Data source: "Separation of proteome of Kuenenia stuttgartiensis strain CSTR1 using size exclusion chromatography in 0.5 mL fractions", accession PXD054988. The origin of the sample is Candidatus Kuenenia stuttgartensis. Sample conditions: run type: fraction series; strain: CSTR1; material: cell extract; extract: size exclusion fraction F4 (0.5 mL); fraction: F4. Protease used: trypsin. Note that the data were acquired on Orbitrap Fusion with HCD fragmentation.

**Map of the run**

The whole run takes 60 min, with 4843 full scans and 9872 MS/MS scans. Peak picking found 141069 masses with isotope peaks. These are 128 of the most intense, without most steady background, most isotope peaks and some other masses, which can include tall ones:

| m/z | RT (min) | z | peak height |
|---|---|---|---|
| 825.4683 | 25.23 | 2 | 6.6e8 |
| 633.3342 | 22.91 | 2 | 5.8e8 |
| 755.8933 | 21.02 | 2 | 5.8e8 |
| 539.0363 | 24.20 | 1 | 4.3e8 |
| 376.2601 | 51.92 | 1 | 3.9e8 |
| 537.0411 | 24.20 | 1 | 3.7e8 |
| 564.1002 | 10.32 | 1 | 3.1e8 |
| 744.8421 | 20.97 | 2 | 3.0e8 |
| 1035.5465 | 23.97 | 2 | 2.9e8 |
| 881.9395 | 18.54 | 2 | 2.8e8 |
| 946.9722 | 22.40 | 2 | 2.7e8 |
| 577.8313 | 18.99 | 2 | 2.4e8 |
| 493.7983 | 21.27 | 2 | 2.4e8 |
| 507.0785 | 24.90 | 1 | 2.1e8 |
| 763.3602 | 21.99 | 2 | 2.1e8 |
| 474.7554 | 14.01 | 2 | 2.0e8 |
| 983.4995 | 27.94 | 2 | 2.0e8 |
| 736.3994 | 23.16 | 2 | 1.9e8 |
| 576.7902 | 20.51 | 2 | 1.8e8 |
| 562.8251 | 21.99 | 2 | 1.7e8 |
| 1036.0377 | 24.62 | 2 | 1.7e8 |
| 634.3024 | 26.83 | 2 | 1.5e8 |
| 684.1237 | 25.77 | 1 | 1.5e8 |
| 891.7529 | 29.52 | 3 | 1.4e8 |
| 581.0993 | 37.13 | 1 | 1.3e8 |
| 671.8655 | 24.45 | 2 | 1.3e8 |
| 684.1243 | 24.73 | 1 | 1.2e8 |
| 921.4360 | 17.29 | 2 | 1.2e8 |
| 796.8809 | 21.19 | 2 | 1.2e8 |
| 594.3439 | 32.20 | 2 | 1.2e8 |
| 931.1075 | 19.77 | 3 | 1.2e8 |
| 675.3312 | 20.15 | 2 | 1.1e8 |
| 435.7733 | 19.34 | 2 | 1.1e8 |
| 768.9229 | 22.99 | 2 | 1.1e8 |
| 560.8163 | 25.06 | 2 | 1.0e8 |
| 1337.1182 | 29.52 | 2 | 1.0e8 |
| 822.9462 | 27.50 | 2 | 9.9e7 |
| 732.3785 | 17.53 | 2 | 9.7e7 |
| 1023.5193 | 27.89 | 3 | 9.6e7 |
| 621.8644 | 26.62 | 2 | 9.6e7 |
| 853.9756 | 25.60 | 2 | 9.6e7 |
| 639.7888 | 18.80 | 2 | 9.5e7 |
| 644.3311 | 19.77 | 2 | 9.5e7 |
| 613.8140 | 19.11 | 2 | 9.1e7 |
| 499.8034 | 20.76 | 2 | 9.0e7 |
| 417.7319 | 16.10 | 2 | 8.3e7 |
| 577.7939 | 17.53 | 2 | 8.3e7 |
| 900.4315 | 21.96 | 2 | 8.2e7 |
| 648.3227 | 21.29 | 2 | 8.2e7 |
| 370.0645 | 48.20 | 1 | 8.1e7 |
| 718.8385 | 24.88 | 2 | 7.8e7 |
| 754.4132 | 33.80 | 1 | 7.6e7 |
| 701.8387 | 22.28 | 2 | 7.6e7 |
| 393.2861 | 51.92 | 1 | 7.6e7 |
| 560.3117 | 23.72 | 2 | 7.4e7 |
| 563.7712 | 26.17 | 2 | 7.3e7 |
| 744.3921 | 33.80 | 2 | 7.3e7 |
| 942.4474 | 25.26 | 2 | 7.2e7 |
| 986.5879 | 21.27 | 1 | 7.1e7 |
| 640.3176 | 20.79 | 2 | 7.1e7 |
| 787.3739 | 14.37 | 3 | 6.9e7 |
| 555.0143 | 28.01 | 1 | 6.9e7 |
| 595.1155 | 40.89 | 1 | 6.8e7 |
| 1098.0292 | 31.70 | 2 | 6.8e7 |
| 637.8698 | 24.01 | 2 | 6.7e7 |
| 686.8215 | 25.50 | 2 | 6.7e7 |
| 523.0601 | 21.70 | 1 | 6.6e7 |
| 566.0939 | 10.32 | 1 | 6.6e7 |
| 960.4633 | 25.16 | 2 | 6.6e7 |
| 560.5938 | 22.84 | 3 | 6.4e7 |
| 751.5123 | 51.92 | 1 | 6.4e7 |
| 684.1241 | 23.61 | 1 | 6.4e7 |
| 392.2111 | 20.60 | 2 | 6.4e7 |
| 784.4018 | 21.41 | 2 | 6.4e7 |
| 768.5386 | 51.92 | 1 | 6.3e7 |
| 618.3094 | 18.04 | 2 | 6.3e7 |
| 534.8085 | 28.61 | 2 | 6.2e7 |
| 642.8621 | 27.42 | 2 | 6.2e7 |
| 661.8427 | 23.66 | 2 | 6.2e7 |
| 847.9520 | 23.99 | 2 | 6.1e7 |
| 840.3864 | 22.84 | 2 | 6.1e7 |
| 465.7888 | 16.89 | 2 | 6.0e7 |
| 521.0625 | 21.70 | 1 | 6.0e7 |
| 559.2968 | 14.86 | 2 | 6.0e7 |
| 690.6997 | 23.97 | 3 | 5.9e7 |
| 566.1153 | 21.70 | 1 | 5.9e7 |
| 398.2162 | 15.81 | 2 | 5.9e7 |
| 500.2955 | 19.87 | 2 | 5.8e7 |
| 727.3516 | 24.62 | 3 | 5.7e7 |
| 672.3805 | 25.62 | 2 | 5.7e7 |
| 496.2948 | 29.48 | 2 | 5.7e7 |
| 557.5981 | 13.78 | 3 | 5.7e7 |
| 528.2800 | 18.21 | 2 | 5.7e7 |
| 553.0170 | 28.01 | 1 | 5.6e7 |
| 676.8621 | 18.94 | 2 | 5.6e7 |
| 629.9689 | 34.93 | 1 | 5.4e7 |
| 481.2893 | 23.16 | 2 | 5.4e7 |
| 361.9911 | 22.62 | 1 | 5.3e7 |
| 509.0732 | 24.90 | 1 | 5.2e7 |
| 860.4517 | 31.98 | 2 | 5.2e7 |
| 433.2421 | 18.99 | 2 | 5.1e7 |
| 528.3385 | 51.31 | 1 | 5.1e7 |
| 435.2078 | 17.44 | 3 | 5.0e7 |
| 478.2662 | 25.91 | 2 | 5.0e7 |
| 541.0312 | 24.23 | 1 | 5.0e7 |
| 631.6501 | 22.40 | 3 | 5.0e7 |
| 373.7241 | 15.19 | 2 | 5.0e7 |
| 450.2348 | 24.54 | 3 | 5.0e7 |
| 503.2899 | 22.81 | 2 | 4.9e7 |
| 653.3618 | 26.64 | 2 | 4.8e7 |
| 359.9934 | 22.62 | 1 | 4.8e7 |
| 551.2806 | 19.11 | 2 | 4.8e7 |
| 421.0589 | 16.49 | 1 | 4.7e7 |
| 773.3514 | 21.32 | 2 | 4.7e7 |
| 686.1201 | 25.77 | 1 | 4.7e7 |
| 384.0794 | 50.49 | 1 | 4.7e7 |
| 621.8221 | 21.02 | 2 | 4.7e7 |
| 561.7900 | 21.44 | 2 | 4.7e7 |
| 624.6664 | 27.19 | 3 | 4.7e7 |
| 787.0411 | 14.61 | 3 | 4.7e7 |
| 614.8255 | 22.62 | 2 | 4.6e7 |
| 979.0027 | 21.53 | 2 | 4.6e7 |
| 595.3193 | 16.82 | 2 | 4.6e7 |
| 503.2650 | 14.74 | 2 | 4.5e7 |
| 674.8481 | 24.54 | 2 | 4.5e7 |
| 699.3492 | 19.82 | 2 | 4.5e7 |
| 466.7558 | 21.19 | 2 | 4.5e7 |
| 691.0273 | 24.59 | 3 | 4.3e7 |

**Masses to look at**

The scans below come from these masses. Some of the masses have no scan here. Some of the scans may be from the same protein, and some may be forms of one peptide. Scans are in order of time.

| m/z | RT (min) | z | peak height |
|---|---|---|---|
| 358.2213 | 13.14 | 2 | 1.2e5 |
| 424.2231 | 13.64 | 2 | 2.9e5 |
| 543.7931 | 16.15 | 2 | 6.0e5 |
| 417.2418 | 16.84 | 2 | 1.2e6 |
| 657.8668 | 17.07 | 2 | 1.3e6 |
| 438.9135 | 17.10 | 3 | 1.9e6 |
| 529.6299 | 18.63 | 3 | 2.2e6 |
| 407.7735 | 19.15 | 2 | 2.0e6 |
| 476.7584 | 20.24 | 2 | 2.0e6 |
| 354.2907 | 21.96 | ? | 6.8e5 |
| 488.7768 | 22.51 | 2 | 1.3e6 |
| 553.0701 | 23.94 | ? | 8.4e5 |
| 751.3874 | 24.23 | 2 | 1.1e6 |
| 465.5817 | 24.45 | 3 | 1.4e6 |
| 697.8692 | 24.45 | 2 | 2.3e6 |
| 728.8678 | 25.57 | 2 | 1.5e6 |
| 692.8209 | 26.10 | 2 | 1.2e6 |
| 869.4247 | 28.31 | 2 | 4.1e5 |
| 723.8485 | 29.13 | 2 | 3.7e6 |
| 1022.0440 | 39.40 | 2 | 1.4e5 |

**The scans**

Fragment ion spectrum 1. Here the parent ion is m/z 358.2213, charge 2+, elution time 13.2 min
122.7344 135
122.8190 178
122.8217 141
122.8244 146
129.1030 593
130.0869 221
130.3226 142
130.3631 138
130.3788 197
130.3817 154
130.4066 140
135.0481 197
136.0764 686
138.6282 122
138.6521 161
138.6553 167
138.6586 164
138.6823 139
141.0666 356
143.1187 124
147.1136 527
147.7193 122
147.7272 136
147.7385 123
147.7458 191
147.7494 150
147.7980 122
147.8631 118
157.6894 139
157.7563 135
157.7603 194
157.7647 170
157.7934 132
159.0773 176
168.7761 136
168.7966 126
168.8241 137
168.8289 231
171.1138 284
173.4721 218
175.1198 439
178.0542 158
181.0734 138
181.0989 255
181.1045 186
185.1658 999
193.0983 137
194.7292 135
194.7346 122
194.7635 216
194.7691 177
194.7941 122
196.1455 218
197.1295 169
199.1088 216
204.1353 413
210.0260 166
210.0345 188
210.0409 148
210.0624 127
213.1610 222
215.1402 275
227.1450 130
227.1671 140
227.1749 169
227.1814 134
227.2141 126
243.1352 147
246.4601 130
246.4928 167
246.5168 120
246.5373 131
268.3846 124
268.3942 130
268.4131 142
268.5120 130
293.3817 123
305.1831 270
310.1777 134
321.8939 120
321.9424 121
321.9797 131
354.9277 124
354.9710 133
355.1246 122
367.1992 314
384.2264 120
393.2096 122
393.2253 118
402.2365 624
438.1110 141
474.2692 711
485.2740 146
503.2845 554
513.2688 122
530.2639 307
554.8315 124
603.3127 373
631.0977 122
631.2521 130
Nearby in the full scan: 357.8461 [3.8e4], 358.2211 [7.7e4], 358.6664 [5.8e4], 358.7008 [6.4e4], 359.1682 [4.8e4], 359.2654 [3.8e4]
Best candidate: LVTPTGK
Assignment confidence: leaning
Alternatives: none
Peak identities: 129.1030 y1-H2O, 130.0869 y1-NH3, 147.1136 y1, 185.1658 a2, 204.1353 y2, 213.1610 b2, 305.1831 y3, 384.2264 y4-H2O, 402.2365 y4, 485.2740 y5-H2O, 503.2845 y5

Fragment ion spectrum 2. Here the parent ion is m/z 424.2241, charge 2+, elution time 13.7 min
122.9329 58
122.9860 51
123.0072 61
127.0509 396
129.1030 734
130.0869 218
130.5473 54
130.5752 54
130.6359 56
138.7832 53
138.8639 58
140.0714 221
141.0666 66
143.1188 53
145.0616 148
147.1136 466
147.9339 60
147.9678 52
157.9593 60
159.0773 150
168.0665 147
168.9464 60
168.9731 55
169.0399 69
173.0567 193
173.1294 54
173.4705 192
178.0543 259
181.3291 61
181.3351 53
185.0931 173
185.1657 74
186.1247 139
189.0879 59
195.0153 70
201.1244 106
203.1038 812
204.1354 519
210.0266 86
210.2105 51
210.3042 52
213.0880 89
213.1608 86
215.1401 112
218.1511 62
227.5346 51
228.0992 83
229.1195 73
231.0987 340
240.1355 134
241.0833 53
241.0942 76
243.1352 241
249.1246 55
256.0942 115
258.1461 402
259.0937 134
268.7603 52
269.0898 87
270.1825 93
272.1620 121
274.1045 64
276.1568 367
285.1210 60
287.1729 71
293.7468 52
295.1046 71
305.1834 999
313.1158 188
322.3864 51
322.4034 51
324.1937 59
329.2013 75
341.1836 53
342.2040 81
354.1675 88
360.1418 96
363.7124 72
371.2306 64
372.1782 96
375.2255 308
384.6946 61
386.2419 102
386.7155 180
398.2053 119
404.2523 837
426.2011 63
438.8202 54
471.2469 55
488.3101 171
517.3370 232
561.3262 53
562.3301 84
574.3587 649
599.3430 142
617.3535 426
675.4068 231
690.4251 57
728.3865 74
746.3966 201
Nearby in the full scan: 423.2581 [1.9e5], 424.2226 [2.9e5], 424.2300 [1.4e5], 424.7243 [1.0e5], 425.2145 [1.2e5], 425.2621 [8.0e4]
Best candidate: TEELVEK
Assignment confidence: confident
Alternatives: none
Peak identities: 129.1030 y1-H2O, 130.0869 y1-NH3, 147.1136 y1, 203.1038 a2, 213.0880 b2-H2O, 231.0987 b2, 258.1461 y2-H2O, 276.1568 y2, 324.1937 internal-ELV-H2O, 342.2040 internal-ELV, 354.1675 internal-EEL-H2O, 360.1418 b3, 372.1782 internal-EEL, 375.2255 y3, 471.2469 internal-EELV, 488.3101 y4, 599.3430 y5-H2O, 617.3535 y5, 728.3865 y6-H2O, 746.3966 y6
Apparently also in the isolation window: GDTGIVTGK (2+), giving 173.0567 b2, 204.1354 y2, 274.1045 b3, 305.1834 y3, 404.2523 y4, 517.3370 y5, 574.3587 y6, 675.4068 y7

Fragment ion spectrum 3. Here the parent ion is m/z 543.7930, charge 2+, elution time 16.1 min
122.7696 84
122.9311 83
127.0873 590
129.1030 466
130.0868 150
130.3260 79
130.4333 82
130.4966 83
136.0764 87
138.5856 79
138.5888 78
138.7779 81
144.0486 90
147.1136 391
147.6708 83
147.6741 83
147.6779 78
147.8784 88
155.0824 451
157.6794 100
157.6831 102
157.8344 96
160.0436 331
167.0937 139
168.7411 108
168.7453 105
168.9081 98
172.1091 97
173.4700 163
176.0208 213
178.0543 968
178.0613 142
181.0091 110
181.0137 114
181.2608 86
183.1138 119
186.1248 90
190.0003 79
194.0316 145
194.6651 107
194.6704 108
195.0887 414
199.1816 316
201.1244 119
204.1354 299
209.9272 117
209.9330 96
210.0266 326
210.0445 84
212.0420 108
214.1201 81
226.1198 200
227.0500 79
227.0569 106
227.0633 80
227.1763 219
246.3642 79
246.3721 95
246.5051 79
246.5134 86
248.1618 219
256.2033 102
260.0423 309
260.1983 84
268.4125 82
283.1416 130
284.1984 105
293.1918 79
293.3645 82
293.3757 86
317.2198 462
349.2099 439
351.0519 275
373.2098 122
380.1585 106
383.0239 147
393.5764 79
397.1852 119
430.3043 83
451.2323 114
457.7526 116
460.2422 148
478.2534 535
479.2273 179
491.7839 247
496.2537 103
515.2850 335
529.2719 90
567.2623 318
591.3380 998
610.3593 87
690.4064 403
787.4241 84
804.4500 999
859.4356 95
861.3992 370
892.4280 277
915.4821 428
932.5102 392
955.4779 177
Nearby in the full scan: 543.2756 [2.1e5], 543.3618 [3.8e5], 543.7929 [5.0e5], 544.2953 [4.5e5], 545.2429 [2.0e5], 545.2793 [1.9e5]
Best candidate: GPQNVIETTK
Assignment confidence: confident
Alternatives: none
Peak identities: 127.0873 a2, 129.1030 y1-H2O, 130.0868 y1-NH3, 147.1136 y1, 155.0824 b2, 248.1618 y2, 283.1416 b3, 349.2099 y3, 380.1585 b4-NH3, 397.1852 b4, 457.7526 y8-H2O 2+, 460.2422 y4-H2O, 478.2534 y4, 479.2273 b5-NH3, 496.2537 b5, 515.2850 y9 2+, 591.3380 y5, 690.4064 y6, 787.4241 y7-NH3, 804.4500 y7, 915.4821 y8-NH3, 932.5102 y8

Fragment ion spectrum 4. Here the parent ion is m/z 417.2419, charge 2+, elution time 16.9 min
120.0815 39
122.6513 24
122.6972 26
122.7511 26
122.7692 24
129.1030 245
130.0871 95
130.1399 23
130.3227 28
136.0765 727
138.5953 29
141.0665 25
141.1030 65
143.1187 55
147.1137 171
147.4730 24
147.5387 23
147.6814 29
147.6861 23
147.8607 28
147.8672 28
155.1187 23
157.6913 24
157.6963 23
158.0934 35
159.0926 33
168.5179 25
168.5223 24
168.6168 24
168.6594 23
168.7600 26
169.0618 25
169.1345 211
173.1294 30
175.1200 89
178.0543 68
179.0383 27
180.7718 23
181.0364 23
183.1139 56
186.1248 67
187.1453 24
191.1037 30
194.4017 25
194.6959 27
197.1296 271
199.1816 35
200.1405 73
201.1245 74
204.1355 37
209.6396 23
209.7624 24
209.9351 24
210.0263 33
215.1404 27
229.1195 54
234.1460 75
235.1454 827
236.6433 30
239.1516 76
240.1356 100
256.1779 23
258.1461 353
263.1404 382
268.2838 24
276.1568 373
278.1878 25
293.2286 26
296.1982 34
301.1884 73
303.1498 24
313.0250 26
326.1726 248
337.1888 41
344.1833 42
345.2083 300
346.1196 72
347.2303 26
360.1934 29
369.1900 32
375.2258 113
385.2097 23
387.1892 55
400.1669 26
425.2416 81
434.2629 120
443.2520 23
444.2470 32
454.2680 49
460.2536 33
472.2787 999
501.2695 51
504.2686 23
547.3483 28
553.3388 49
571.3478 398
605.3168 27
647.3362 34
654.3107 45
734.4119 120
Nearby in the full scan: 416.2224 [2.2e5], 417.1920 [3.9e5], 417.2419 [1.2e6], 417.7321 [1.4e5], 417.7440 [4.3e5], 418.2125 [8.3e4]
Best candidate: VYVPVEK
Assignment confidence: confident
Alternatives: none
Peak identities: 129.1030 y1-H2O, 130.0871 y1-NH3, 136.0765 imm. Y, 147.1137 y1, 169.1345 internal-VP-CO, 197.1296 internal-VP, 201.1245 internal-VE-CO, 229.1195 internal-VE, 235.1454 a2, 236.6433 y4 2+, 258.1461 y2-H2O, 263.1404 b2, 276.1568 y2, 296.1982 internal-VPV, 326.1726 internal-PVE, 360.1934 internal-YVP, 375.2258 y3, 425.2416 internal-VPVE, 454.2680 y4-H2O, 472.2787 y4, 553.3388 y5-H2O, 571.3478 y5, 734.4119 y6

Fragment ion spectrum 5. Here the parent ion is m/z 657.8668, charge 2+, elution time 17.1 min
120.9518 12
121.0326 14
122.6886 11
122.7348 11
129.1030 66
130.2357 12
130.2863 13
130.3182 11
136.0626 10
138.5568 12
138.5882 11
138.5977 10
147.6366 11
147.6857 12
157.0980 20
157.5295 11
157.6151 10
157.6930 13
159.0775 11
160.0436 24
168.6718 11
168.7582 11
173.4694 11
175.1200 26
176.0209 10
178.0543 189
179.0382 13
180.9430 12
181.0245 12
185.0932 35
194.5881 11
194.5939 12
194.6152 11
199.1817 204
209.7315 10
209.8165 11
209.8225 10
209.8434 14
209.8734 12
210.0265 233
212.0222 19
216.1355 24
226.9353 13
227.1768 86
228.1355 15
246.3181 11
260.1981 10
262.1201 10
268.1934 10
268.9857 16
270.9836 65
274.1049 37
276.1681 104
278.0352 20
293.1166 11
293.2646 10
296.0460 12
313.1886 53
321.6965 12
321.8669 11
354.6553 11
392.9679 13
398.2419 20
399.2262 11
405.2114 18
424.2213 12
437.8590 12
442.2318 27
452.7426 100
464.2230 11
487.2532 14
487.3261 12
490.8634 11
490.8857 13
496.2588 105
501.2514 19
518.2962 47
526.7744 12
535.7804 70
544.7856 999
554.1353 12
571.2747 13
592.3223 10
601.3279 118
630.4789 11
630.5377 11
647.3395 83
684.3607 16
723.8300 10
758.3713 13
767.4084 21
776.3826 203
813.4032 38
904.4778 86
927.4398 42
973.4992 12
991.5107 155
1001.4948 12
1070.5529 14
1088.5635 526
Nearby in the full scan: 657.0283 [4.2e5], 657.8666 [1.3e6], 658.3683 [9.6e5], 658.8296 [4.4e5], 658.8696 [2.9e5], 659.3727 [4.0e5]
Best candidate: ILPSKEEIETR
Assignment confidence: confident
Alternatives: none
Peak identities: 157.0980 internal-PS-CO, 175.1200 y1, 185.0932 internal-PS, 199.1817 a2, 216.1355 internal-SK, 227.1768 b2, 276.1681 y2, 313.1886 internal-PSK, 399.2262 b7 2+, 405.2114 y3, 442.2318 internal-PSKE, 452.7426 y7 2+, 487.2532 y8-H2O 2+, 496.2588 y8 2+, 518.2962 y4, 535.7804 y9-H2O 2+, 544.7856 y9 2+, 571.2747 internal-PSKEE, 592.3223 y10-H2O 2+, 601.3279 y10 2+, 647.3395 y5, 684.3607 internal-PSKEEI, 758.3713 y6-H2O, 776.3826 y6, 904.4778 y7, 973.4992 y8-H2O, 991.5107 y8, 1070.5529 y9-H2O, 1088.5635 y9

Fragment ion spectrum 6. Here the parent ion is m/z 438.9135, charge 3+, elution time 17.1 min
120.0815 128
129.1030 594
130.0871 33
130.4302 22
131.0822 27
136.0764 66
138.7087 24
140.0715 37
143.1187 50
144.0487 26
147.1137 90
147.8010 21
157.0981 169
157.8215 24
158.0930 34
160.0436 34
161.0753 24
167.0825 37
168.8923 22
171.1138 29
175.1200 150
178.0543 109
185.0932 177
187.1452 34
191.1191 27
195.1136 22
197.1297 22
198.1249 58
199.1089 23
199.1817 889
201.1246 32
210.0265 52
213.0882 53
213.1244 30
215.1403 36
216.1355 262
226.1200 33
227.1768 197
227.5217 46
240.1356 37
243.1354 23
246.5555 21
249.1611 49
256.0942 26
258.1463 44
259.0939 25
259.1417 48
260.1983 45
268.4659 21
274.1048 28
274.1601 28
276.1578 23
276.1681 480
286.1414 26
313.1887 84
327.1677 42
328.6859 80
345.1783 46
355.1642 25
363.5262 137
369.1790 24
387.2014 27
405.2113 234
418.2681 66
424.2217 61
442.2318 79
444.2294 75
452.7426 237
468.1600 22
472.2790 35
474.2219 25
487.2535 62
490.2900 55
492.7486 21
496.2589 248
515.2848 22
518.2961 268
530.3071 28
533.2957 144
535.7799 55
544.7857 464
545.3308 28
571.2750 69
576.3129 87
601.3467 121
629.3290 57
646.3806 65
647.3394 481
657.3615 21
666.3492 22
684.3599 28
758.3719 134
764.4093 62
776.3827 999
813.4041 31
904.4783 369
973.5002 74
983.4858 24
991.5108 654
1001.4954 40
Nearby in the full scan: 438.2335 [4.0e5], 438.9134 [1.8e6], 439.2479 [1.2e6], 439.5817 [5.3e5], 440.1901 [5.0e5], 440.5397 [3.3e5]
Same neutral mass as scan 5, in a different charge state and at about the same time. The peaks in common include that scan's y4, y5, y6, y7, y7 2+, y8, y8 2+ and y9 2+.
Best candidate: ILPSKEEIETR
Assignment confidence: confident
Alternatives: none
Peak identities: 157.0981 internal-PS-CO, 158.0930 y1-NH3, 167.0825 internal-PS-H2O, 175.1200 y1, 185.0932 internal-PS, 198.1249 internal-SK-H2O, 199.1817 a2, 215.1403 internal-EI-CO, 216.1355 internal-SK, 227.1768 b2, 240.1356 internal-KE-H2O, 243.1354 internal-EI, 258.1463 internal-KE, 259.0939 internal-EE, 259.1417 y2-NH3, 276.1681 y2, 313.1887 internal-PSK, 327.1677 internal-SKE-H2O, 345.1783 internal-SKE, 363.5262 y9 3+, 387.2014 y3-H2O, 405.2113 y3, 442.2318 internal-PSKE, 444.2294 y7-NH3 2+, 452.7426 y7 2+, 474.2219 internal-SKEE, 487.2535 y8-H2O 2+, 496.2589 y8 2+, 518.2961 y4, 535.7799 y9-H2O 2+, 544.7857 y9 2+, 571.2750 internal-PSKEE, 629.3290 y5-H2O, 647.3394 y5, 684.3599 internal-PSKEEI, 758.3719 y6-H2O, 776.3827 y6, 904.4783 y7, 973.5002 y8-H2O, 991.5108 y8

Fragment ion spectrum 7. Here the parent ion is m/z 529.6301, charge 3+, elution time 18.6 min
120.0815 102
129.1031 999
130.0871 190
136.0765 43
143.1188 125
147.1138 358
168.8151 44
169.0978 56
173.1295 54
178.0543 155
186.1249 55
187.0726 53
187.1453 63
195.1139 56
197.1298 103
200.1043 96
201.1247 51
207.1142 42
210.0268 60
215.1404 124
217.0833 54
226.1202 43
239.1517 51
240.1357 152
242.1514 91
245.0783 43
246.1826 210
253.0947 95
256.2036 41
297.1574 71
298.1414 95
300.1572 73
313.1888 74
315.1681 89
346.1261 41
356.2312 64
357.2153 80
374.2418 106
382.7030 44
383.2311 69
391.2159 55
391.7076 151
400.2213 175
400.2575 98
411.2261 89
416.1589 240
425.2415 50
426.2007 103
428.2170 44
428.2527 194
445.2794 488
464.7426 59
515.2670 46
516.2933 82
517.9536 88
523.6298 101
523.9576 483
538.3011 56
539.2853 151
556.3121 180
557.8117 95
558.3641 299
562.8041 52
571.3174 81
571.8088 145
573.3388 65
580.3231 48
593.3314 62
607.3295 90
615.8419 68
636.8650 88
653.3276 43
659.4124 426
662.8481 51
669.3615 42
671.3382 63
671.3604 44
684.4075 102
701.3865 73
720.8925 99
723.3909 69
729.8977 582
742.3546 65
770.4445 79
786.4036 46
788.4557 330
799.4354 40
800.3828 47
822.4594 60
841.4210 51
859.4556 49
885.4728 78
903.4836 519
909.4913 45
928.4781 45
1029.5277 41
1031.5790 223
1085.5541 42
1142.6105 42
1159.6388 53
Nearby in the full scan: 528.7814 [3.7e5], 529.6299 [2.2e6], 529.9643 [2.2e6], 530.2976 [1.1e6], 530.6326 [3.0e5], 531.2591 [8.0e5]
Best candidate: KGEIQKDETLAQVK
Assignment confidence: confident
Alternatives: none
Peak identities: 129.1031 y1-H2O, 130.0871 y1-NH3, 147.1138 y1, 169.0978 b2-NH3, 186.1249 b2, 187.0726 internal-GE, 187.1453 internal-TL-CO, 197.1298 internal-TL-H2O, 200.1043 internal-AQ, 215.1404 internal-TL, 217.0833 internal-DE-CO, 242.1514 internal-IQ, 245.0783 internal-DE, 246.1826 y2, 297.1574 b3-H2O, 298.1414 b3-NH3, 300.1572 internal-GEI, 313.1888 internal-LAQ, 315.1681 b3, 346.1261 internal-DET, 356.2312 y3-H2O, 357.2153 y3-NH3, 374.2418 y3, 391.2159 b7-H2O 2+, 391.7076 b7-NH3 2+, 400.2213 b7 2+, 400.2575 a4, 411.2261 b4-NH3, 428.2170 internal-GEIQ, 428.2527 b4, 445.2794 y4, 464.7426 b8 2+, 515.2670 b9 2+, 516.2933 y9 2+, 523.6298 parent-H2O 3+, 523.9576 parent-NH3 3+, 538.3011 b5-H2O, 539.2853 b5-NH3, 556.3121 b5, 558.3641 y5, 562.8041 b10-H2O 2+, 571.3174 y10-H2O 2+, 571.8088 b10 2+, 580.3231 y10 2+, 607.3295 b11 2+, 636.8650 y11 2+, 659.4124 y6, 662.8481 b12-NH3 2+, 671.3604 b12 2+, 684.4075 b6, 701.3865 y12 2+, 720.8925 b13 2+, 729.8977 y13 2+, 770.4445 y7-H2O, 788.4557 y7, 799.4354 b7, 885.4728 y8-H2O, 903.4836 y8, 928.4781 b8, 1029.5277 b9, 1031.5790 y9, 1142.6105 b10, 1159.6388 y10

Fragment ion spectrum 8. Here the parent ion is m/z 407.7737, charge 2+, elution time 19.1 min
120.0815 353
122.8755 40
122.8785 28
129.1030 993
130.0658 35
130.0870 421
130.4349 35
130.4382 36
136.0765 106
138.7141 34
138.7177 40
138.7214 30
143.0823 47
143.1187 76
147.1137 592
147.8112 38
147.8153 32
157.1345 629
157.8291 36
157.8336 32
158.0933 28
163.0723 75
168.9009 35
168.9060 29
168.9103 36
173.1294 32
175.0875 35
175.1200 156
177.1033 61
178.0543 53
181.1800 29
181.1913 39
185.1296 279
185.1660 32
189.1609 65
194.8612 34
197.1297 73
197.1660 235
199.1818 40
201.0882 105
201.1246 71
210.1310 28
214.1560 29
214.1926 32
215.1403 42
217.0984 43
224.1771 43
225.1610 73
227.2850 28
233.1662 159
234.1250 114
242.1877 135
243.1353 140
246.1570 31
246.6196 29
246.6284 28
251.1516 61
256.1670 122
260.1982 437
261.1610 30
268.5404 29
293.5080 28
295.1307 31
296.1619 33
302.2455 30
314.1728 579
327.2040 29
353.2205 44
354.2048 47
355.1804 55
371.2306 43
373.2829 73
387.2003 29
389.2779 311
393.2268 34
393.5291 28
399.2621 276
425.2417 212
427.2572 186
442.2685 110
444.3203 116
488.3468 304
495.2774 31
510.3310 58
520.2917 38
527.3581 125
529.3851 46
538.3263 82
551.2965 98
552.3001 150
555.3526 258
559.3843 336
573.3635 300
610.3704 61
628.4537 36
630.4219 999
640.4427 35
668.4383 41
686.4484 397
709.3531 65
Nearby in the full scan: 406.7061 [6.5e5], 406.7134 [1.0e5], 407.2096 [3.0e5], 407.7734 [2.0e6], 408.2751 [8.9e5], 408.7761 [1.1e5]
Best candidate: KLEAILK
Assignment confidence: confident
Alternatives: none
Peak identities: 129.1030 y1-H2O, 130.0870 y1-NH3, 147.1137 y1, 214.1926 a2, 224.1771 b2-H2O, 225.1610 b2-NH3, 242.1877 b2, 260.1982 y2, 296.1619 internal-LEA-H2O, 314.1728 internal-LEA, 353.2205 b3-H2O, 354.2048 b3-NH3, 371.2306 b3, 373.2829 y3, 399.2621 parent-NH3 2+, 425.2417 b4-NH3, 427.2572 internal-LEAI, 442.2685 b4, 444.3203 y4, 527.3581 a5, 538.3263 b5-NH3, 555.3526 b5, 573.3635 y5, 640.4427 a6, 668.4383 b6, 686.4484 y6

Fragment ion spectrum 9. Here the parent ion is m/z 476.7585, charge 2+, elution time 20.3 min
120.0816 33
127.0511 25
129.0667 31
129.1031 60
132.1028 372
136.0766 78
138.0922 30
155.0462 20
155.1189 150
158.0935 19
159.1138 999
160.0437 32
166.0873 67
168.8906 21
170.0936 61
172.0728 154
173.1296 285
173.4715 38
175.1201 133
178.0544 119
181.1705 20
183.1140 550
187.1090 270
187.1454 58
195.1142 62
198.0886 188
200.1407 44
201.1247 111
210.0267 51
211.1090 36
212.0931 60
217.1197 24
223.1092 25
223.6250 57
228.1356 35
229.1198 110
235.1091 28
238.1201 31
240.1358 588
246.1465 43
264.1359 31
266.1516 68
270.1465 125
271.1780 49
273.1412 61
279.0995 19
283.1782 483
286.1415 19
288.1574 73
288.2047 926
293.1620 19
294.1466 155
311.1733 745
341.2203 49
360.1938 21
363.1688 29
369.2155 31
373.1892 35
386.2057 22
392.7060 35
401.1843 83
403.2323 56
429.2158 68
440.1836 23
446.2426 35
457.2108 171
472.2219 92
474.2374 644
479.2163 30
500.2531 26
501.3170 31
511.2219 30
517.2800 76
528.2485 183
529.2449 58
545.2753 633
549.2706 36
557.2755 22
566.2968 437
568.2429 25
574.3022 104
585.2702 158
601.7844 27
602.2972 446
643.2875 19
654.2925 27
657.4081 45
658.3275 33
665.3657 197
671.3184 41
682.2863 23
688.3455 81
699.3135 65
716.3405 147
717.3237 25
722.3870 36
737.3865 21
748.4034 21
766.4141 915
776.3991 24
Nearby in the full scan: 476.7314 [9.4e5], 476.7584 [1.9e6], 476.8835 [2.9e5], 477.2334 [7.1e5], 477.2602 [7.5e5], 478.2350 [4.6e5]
Best candidate: SVTVYDIR
Assignment confidence: confident
Alternatives: none
Peak identities: 136.0766 imm. Y, 158.0935 y1-NH3, 159.1138 a2, 175.1201 y1, 187.1090 b2, 270.1465 b3-H2O, 271.1780 y2-NH3, 288.1574 b3, 288.2047 y2, 369.2155 b4-H2O, 386.2057 y3-NH3, 403.2323 y3, 479.2163 internal-TVYD, 549.2706 y4-NH3, 566.2968 y4, 665.3657 y5, 748.4034 y6-H2O, 766.4141 y6

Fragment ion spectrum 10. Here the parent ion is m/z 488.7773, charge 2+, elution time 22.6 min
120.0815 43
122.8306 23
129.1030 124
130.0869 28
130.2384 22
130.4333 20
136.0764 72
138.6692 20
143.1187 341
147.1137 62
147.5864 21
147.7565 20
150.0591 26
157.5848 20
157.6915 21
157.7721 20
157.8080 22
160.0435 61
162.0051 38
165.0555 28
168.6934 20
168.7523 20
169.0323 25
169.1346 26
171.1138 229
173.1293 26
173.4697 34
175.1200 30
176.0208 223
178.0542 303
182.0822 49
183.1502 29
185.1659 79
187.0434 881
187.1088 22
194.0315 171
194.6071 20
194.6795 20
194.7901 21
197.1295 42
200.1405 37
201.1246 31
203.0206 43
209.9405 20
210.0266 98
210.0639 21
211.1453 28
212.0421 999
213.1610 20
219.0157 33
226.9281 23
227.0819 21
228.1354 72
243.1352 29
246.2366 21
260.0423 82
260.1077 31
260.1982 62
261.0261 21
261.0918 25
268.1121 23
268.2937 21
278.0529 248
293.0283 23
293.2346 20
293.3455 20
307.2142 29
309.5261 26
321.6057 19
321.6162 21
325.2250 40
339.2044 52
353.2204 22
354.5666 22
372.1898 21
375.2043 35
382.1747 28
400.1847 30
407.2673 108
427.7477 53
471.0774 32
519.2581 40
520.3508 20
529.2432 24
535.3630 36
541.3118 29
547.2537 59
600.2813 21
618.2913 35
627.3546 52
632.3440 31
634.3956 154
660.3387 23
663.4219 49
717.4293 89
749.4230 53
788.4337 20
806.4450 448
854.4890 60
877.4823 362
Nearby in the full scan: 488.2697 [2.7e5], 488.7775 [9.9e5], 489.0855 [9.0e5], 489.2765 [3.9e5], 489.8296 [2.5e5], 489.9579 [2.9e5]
Best candidate: VAGDGGLFIK
Assignment confidence: confident
Alternatives: none
Peak identities: 120.0815 imm. F, 129.1030 y1-H2O, 130.0869 y1-NH3, 143.1187 a2, 147.1137 y1, 171.1138 b2, 200.1405 a3, 228.1354 b3, 260.1982 y2, 372.1898 a5, 375.2043 internal-GGLF, 382.1747 b5-H2O, 400.1847 b5, 407.2673 y3, 520.3508 y4, 634.3956 y6, 749.4230 y7, 788.4337 y8-H2O, 806.4450 y8, 877.4823 y9

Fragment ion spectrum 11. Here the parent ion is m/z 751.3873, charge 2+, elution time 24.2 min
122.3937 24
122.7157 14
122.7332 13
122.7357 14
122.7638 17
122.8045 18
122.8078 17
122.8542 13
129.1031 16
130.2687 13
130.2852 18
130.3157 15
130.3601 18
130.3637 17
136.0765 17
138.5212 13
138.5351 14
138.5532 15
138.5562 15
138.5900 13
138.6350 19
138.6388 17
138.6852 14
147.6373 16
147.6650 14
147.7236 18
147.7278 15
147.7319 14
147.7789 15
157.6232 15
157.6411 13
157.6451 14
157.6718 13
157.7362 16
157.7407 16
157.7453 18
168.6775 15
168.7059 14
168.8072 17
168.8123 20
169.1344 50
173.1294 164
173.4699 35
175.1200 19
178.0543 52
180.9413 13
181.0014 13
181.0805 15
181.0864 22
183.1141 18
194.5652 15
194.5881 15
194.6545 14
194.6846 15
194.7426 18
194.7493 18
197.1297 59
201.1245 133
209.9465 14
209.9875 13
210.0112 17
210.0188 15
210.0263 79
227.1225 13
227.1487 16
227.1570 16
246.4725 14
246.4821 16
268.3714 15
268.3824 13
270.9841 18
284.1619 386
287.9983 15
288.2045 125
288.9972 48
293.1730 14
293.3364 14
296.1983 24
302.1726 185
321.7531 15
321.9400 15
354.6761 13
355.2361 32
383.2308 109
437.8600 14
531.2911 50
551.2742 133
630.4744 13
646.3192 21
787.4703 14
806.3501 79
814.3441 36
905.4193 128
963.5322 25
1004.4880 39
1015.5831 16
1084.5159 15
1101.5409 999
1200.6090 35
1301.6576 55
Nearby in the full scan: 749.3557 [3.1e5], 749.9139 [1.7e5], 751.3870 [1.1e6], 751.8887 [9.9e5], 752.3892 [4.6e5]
Best candidate: SITVPVVC(+57.02)DQDIR
Assignment confidence: confident
Alternatives: none
Peak identities: 169.1344 internal-VP-CO, 173.1294 a2, 175.1200 y1, 183.1141 b2-H2O, 197.1297 internal-VP, 201.1245 b2, 284.1619 b3-H2O, 288.2045 y2, 296.1983 internal-VPV, 302.1726 b3, 383.2308 b4-H2O, 531.2911 y4, 551.2742 y9 2+, 646.3192 y5, 806.3501 y6, 905.4193 y7, 1004.4880 y8, 1084.5159 y9-NH3, 1101.5409 y9, 1200.6090 y10, 1301.6576 y11

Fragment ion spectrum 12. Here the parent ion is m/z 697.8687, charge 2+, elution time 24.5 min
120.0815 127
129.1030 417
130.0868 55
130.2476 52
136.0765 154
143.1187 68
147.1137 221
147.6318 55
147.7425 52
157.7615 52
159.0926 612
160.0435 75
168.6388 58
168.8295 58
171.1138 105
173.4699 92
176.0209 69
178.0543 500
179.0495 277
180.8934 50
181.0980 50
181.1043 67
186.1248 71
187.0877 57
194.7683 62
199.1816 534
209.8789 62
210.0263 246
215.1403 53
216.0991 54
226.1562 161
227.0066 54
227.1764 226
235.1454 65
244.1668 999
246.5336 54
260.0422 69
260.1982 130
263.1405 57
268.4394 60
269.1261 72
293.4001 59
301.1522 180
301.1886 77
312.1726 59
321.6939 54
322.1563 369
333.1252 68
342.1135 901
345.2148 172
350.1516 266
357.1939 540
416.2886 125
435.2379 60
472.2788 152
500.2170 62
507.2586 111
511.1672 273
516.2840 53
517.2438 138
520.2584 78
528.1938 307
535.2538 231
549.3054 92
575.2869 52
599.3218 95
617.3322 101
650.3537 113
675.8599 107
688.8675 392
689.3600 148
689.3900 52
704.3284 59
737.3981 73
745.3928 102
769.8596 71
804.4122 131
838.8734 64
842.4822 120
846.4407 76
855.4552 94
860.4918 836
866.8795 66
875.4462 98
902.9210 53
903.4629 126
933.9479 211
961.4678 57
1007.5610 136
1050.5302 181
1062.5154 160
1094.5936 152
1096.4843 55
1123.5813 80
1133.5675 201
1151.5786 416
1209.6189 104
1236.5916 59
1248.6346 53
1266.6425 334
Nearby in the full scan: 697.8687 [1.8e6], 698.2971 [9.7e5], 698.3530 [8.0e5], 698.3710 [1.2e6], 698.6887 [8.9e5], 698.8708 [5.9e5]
Best candidate: KGDSFPLTGFTPK
Assignment confidence: confident
Alternatives: none
Peak identities: 120.0815 imm. F, 129.1030 y1-H2O, 130.0868 y1-NH3, 147.1137 y1, 186.1248 b2, 226.1562 y2-H2O, 244.1668 y2, 301.1522 b3, 345.2148 y3, 507.2586 a5, 516.2840 internal-PLTGF, 517.2438 b5-H2O, 535.2538 b5, 549.3054 y5, 617.3322 internal-PLTGFT, 650.3537 y6, 688.8675 parent-H2O 2+, 689.3600 parent-NH3 2+, 745.3928 b7, 842.4822 y8-H2O, 846.4407 b8, 860.4918 y8, 903.4629 b9, 1007.5610 y9, 1050.5302 b10, 1094.5936 y10, 1123.5813 a11, 1133.5675 b11-H2O, 1151.5786 b11, 1209.6189 y11, 1248.6346 b12, 1266.6425 y12

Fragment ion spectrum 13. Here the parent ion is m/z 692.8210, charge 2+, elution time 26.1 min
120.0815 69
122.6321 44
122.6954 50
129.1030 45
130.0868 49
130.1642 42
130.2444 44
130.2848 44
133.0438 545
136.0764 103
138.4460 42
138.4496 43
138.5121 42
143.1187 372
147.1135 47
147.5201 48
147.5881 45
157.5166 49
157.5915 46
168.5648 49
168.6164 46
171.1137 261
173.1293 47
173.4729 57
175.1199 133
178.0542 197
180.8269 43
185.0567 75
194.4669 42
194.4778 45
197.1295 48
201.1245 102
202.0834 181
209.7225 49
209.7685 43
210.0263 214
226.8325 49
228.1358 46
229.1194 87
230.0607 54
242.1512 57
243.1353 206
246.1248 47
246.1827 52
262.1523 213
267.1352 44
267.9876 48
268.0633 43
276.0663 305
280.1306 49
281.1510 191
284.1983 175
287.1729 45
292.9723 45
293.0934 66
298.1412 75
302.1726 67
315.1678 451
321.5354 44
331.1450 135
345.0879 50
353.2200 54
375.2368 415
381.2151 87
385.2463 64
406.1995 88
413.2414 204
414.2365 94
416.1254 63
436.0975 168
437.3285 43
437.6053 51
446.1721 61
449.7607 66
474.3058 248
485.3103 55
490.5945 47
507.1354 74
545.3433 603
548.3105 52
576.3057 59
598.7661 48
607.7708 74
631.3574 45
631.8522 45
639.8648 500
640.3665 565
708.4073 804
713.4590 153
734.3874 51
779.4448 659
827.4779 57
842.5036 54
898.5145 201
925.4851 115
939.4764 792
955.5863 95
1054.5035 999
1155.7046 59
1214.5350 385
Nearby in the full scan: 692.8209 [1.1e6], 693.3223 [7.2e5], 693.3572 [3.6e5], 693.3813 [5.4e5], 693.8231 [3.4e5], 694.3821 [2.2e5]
Best candidate: GLC(+57.02)DC(+57.02)AYAVLSR
Assignment confidence: confident
Alternatives: none
Peak identities: 133.0438 imm. C(cam), 136.0764 imm. Y, 143.1187 a2, 171.1137 b2, 173.1293 internal-LS-CO, 175.1199 y1, 201.1245 internal-LS, 262.1523 y2, 276.0663 internal-C(+57.02)D, 284.1983 internal-AVL, 331.1450 b3, 375.2368 y3, 436.0975 internal-C(+57.02)DC(+57.02), 446.1721 b4, 474.3058 y4, 507.1354 internal-C(+57.02)DC(+57.02)A, 545.3433 y5, 598.7661 y10-H2O 2+, 607.7708 y10 2+, 708.4073 y6, 779.4448 y7, 939.4764 y8, 1054.5035 y9, 1214.5350 y10

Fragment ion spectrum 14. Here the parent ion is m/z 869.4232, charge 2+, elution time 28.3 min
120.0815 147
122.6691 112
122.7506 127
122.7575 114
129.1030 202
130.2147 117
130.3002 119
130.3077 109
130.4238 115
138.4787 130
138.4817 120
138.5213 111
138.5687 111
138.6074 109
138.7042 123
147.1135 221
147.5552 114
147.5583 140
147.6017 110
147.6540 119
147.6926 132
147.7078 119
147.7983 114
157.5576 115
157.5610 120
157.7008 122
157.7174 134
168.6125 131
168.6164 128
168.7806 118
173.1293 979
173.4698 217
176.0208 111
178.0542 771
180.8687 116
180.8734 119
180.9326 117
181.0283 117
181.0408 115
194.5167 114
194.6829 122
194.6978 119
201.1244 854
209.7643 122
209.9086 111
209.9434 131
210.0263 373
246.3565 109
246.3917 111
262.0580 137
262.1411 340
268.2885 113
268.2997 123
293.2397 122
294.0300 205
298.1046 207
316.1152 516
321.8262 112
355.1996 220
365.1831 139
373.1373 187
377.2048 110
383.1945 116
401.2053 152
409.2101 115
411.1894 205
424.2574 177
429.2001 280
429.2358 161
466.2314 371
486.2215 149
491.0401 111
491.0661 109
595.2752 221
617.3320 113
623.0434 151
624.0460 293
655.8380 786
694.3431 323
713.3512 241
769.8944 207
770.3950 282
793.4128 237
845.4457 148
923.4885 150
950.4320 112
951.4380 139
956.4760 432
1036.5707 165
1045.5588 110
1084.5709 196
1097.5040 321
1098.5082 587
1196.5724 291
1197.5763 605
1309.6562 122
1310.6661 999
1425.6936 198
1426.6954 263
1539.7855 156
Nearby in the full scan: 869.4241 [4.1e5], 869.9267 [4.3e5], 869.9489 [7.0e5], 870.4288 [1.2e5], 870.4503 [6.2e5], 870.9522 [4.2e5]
Best candidate: EGEIIVFDDETLTEK
Assignment confidence: fairly confident
Alternatives: none
Peak identities: 120.0815 imm. F, 129.1030 y1-H2O, 147.1135 y1, 298.1046 b3-H2O, 316.1152 b3, 377.2048 y3, 401.2053 a4, 411.1894 b4-H2O, 429.2001 b4, 950.4320 y8, 1097.5040 y9, 1196.5724 y10, 1309.6562 y11

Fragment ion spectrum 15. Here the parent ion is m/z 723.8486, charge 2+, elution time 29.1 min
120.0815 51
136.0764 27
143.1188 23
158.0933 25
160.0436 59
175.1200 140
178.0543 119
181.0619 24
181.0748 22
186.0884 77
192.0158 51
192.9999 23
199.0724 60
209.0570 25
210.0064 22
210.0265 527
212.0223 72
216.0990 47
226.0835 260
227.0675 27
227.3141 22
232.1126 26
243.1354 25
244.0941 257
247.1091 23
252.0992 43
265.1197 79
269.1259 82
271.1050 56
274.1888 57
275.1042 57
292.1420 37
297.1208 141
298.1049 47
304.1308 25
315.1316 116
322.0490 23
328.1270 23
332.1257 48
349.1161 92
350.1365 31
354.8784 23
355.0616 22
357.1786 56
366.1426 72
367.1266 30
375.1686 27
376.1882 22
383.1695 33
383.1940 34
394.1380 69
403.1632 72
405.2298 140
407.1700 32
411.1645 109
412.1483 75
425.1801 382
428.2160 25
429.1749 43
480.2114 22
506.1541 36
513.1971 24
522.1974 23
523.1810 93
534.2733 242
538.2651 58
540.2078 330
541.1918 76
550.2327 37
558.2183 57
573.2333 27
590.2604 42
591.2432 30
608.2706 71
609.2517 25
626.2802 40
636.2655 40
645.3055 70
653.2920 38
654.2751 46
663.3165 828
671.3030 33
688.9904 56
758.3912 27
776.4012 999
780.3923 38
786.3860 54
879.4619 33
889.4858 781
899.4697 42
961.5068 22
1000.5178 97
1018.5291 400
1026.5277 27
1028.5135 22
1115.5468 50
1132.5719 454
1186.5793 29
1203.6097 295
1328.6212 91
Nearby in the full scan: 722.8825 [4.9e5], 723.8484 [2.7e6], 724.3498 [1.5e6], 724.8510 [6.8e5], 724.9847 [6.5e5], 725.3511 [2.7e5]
Best candidate: ENANELIEEMVR
Assignment confidence: confident
Alternatives: none
Peak identities: 158.0933 y1-NH3, 175.1200 y1, 186.0884 internal-NA, 216.0990 a2, 226.0835 b2-H2O, 227.0675 b2-NH3, 243.1354 internal-EL, 244.0941 b2, 274.1888 y2, 297.1208 b3-H2O, 298.1049 b3-NH3, 315.1316 b3, 357.1786 internal-NEL, 405.2298 y3, 411.1645 b4-H2O, 412.1483 b4-NH3, 428.2160 internal-ANEL, 429.1749 b4, 534.2733 y4, 540.2078 b5-H2O, 541.1918 b5-NH3, 558.2183 b5, 645.3055 y5-H2O, 653.2920 b6-H2O, 654.2751 b6-NH3, 663.3165 y5, 671.3030 b6, 758.3912 y6-H2O, 776.4012 y6, 889.4858 y7, 1000.5178 y8-H2O, 1018.5291 y8, 1115.5468 y9-NH3, 1132.5719 y9, 1186.5793 y10-NH3, 1203.6097 y10

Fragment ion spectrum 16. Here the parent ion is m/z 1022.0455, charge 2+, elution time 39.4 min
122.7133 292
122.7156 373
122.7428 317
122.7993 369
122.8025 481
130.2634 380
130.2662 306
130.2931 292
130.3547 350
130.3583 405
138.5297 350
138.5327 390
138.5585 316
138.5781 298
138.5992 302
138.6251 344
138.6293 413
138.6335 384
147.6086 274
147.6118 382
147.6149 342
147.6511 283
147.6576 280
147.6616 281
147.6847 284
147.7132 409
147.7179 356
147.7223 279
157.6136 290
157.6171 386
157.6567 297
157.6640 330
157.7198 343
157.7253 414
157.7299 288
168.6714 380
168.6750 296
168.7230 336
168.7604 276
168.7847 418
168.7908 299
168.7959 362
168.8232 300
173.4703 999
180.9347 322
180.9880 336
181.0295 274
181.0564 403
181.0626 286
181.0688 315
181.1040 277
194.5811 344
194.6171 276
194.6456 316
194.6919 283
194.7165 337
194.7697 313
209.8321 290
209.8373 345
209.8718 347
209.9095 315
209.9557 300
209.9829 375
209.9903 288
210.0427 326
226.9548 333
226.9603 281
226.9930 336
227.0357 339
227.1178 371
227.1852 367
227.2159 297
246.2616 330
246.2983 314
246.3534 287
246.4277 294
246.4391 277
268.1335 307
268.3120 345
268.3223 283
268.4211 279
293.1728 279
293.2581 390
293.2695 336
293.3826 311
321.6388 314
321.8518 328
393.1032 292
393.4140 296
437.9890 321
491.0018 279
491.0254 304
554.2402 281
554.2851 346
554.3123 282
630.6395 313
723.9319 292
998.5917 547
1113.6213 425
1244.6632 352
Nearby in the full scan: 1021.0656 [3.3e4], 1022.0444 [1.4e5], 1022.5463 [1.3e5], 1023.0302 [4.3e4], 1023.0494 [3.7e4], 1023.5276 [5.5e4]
Best candidate: ATLVDLWMDPIQTIAEVK
Assignment confidence: tentative
Alternatives: none
Peak identities: 998.5917 y9, 1113.6213 y10, 1244.6632 y11

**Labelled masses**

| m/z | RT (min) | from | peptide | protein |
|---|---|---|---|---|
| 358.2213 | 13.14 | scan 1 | LVTPTGK (uncertain) | nirS, if the peptide is right |
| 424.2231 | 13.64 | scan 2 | TEELVEK | Poly(Hydroxyalcanoate) granule associated protein (Phasin) (Q1Q4I8) |
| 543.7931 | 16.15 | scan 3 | GPQNVIETTK | YbbR-like protein (Q1PYF6) |
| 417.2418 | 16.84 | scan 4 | VYVPVEK | nirS |
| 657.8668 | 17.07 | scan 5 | ILPSKEEIETR | Poly(Hydroxyalcanoate) granule associated protein (Phasin) (Q1Q4I8) |
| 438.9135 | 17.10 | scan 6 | ILPSKEEIETR | Poly(Hydroxyalcanoate) granule associated protein (Phasin) (Q1Q4I8) |
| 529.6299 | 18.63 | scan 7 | KGEIQKDETLAQVK | Poly(Hydroxyalcanoate) granule associated protein (Phasin) (Q1Q4I8) |
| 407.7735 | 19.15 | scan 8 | KLEAILK | Poly(Hydroxyalcanoate) granule associated protein (Phasin) (Q1Q4I8) |
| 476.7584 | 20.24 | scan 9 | SVTVYDIR | nirS |
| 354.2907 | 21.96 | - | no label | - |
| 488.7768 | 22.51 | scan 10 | VAGDGGLFIK | nirS |
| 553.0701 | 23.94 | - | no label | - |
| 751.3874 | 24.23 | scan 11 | SITVPVVC(+57.02)DQDIR | YbbR-like protein (Q1PYF6) |
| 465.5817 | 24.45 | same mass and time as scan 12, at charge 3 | KGDSFPLTGFTPK | TIGR04076 family protein (Q1PY40) |
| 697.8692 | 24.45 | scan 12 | KGDSFPLTGFTPK | TIGR04076 family protein (Q1PY40) |
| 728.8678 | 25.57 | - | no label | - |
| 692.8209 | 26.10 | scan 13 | GLC(+57.02)DC(+57.02)AYAVLSR | TIGR04076 family protein (Q1PY40) |
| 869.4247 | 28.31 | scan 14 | EGEIIVFDDETLTEK | nirS |
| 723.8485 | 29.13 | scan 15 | ENANELIEEMVR | Poly(Hydroxyalcanoate) granule associated protein (Phasin) (Q1Q4I8) |
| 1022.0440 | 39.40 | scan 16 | ATLVDLWMDPIQTIAEVK (uncertain) | nirS, if the peptide is right |

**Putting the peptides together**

- Scans 2, 5, 6, 7, 8 and 15: 5 peptides of Poly(Hydroxyalcanoate) granule associated protein (Phasin) (KsCSTR_33050, Q1Q4I8, Kuenenia stuttgartiensis). These scans cover residues 22-47, 53-70 and 89-95 of its 103 residues.
- Scans 3 and 11: 2 peptides of YbbR-like protein (KsCSTR_11510, Q1PYF6, Kuenenia stuttgartiensis). These scans cover residues 65-74 and 215-227 of its 336 residues.
- Scans 4, 9, 10 and 14: 4 peptides of Strongly similar to cd1 nitrite reductase NirS (nirS, Q1Q4F5, Kuenenia stuttgartiensis). These scans cover residues 213-219, 506-515, 538-545 and 582-596 of its 621 residues. Scans 1 and 16 may belong here too.
- Scans 12 and 13: 2 peptides of TIGR04076 family protein (KsCSTR_02870, Q1PY40, Kuenenia stuttgartiensis). These scans cover residues 25-49 of its 97 residues.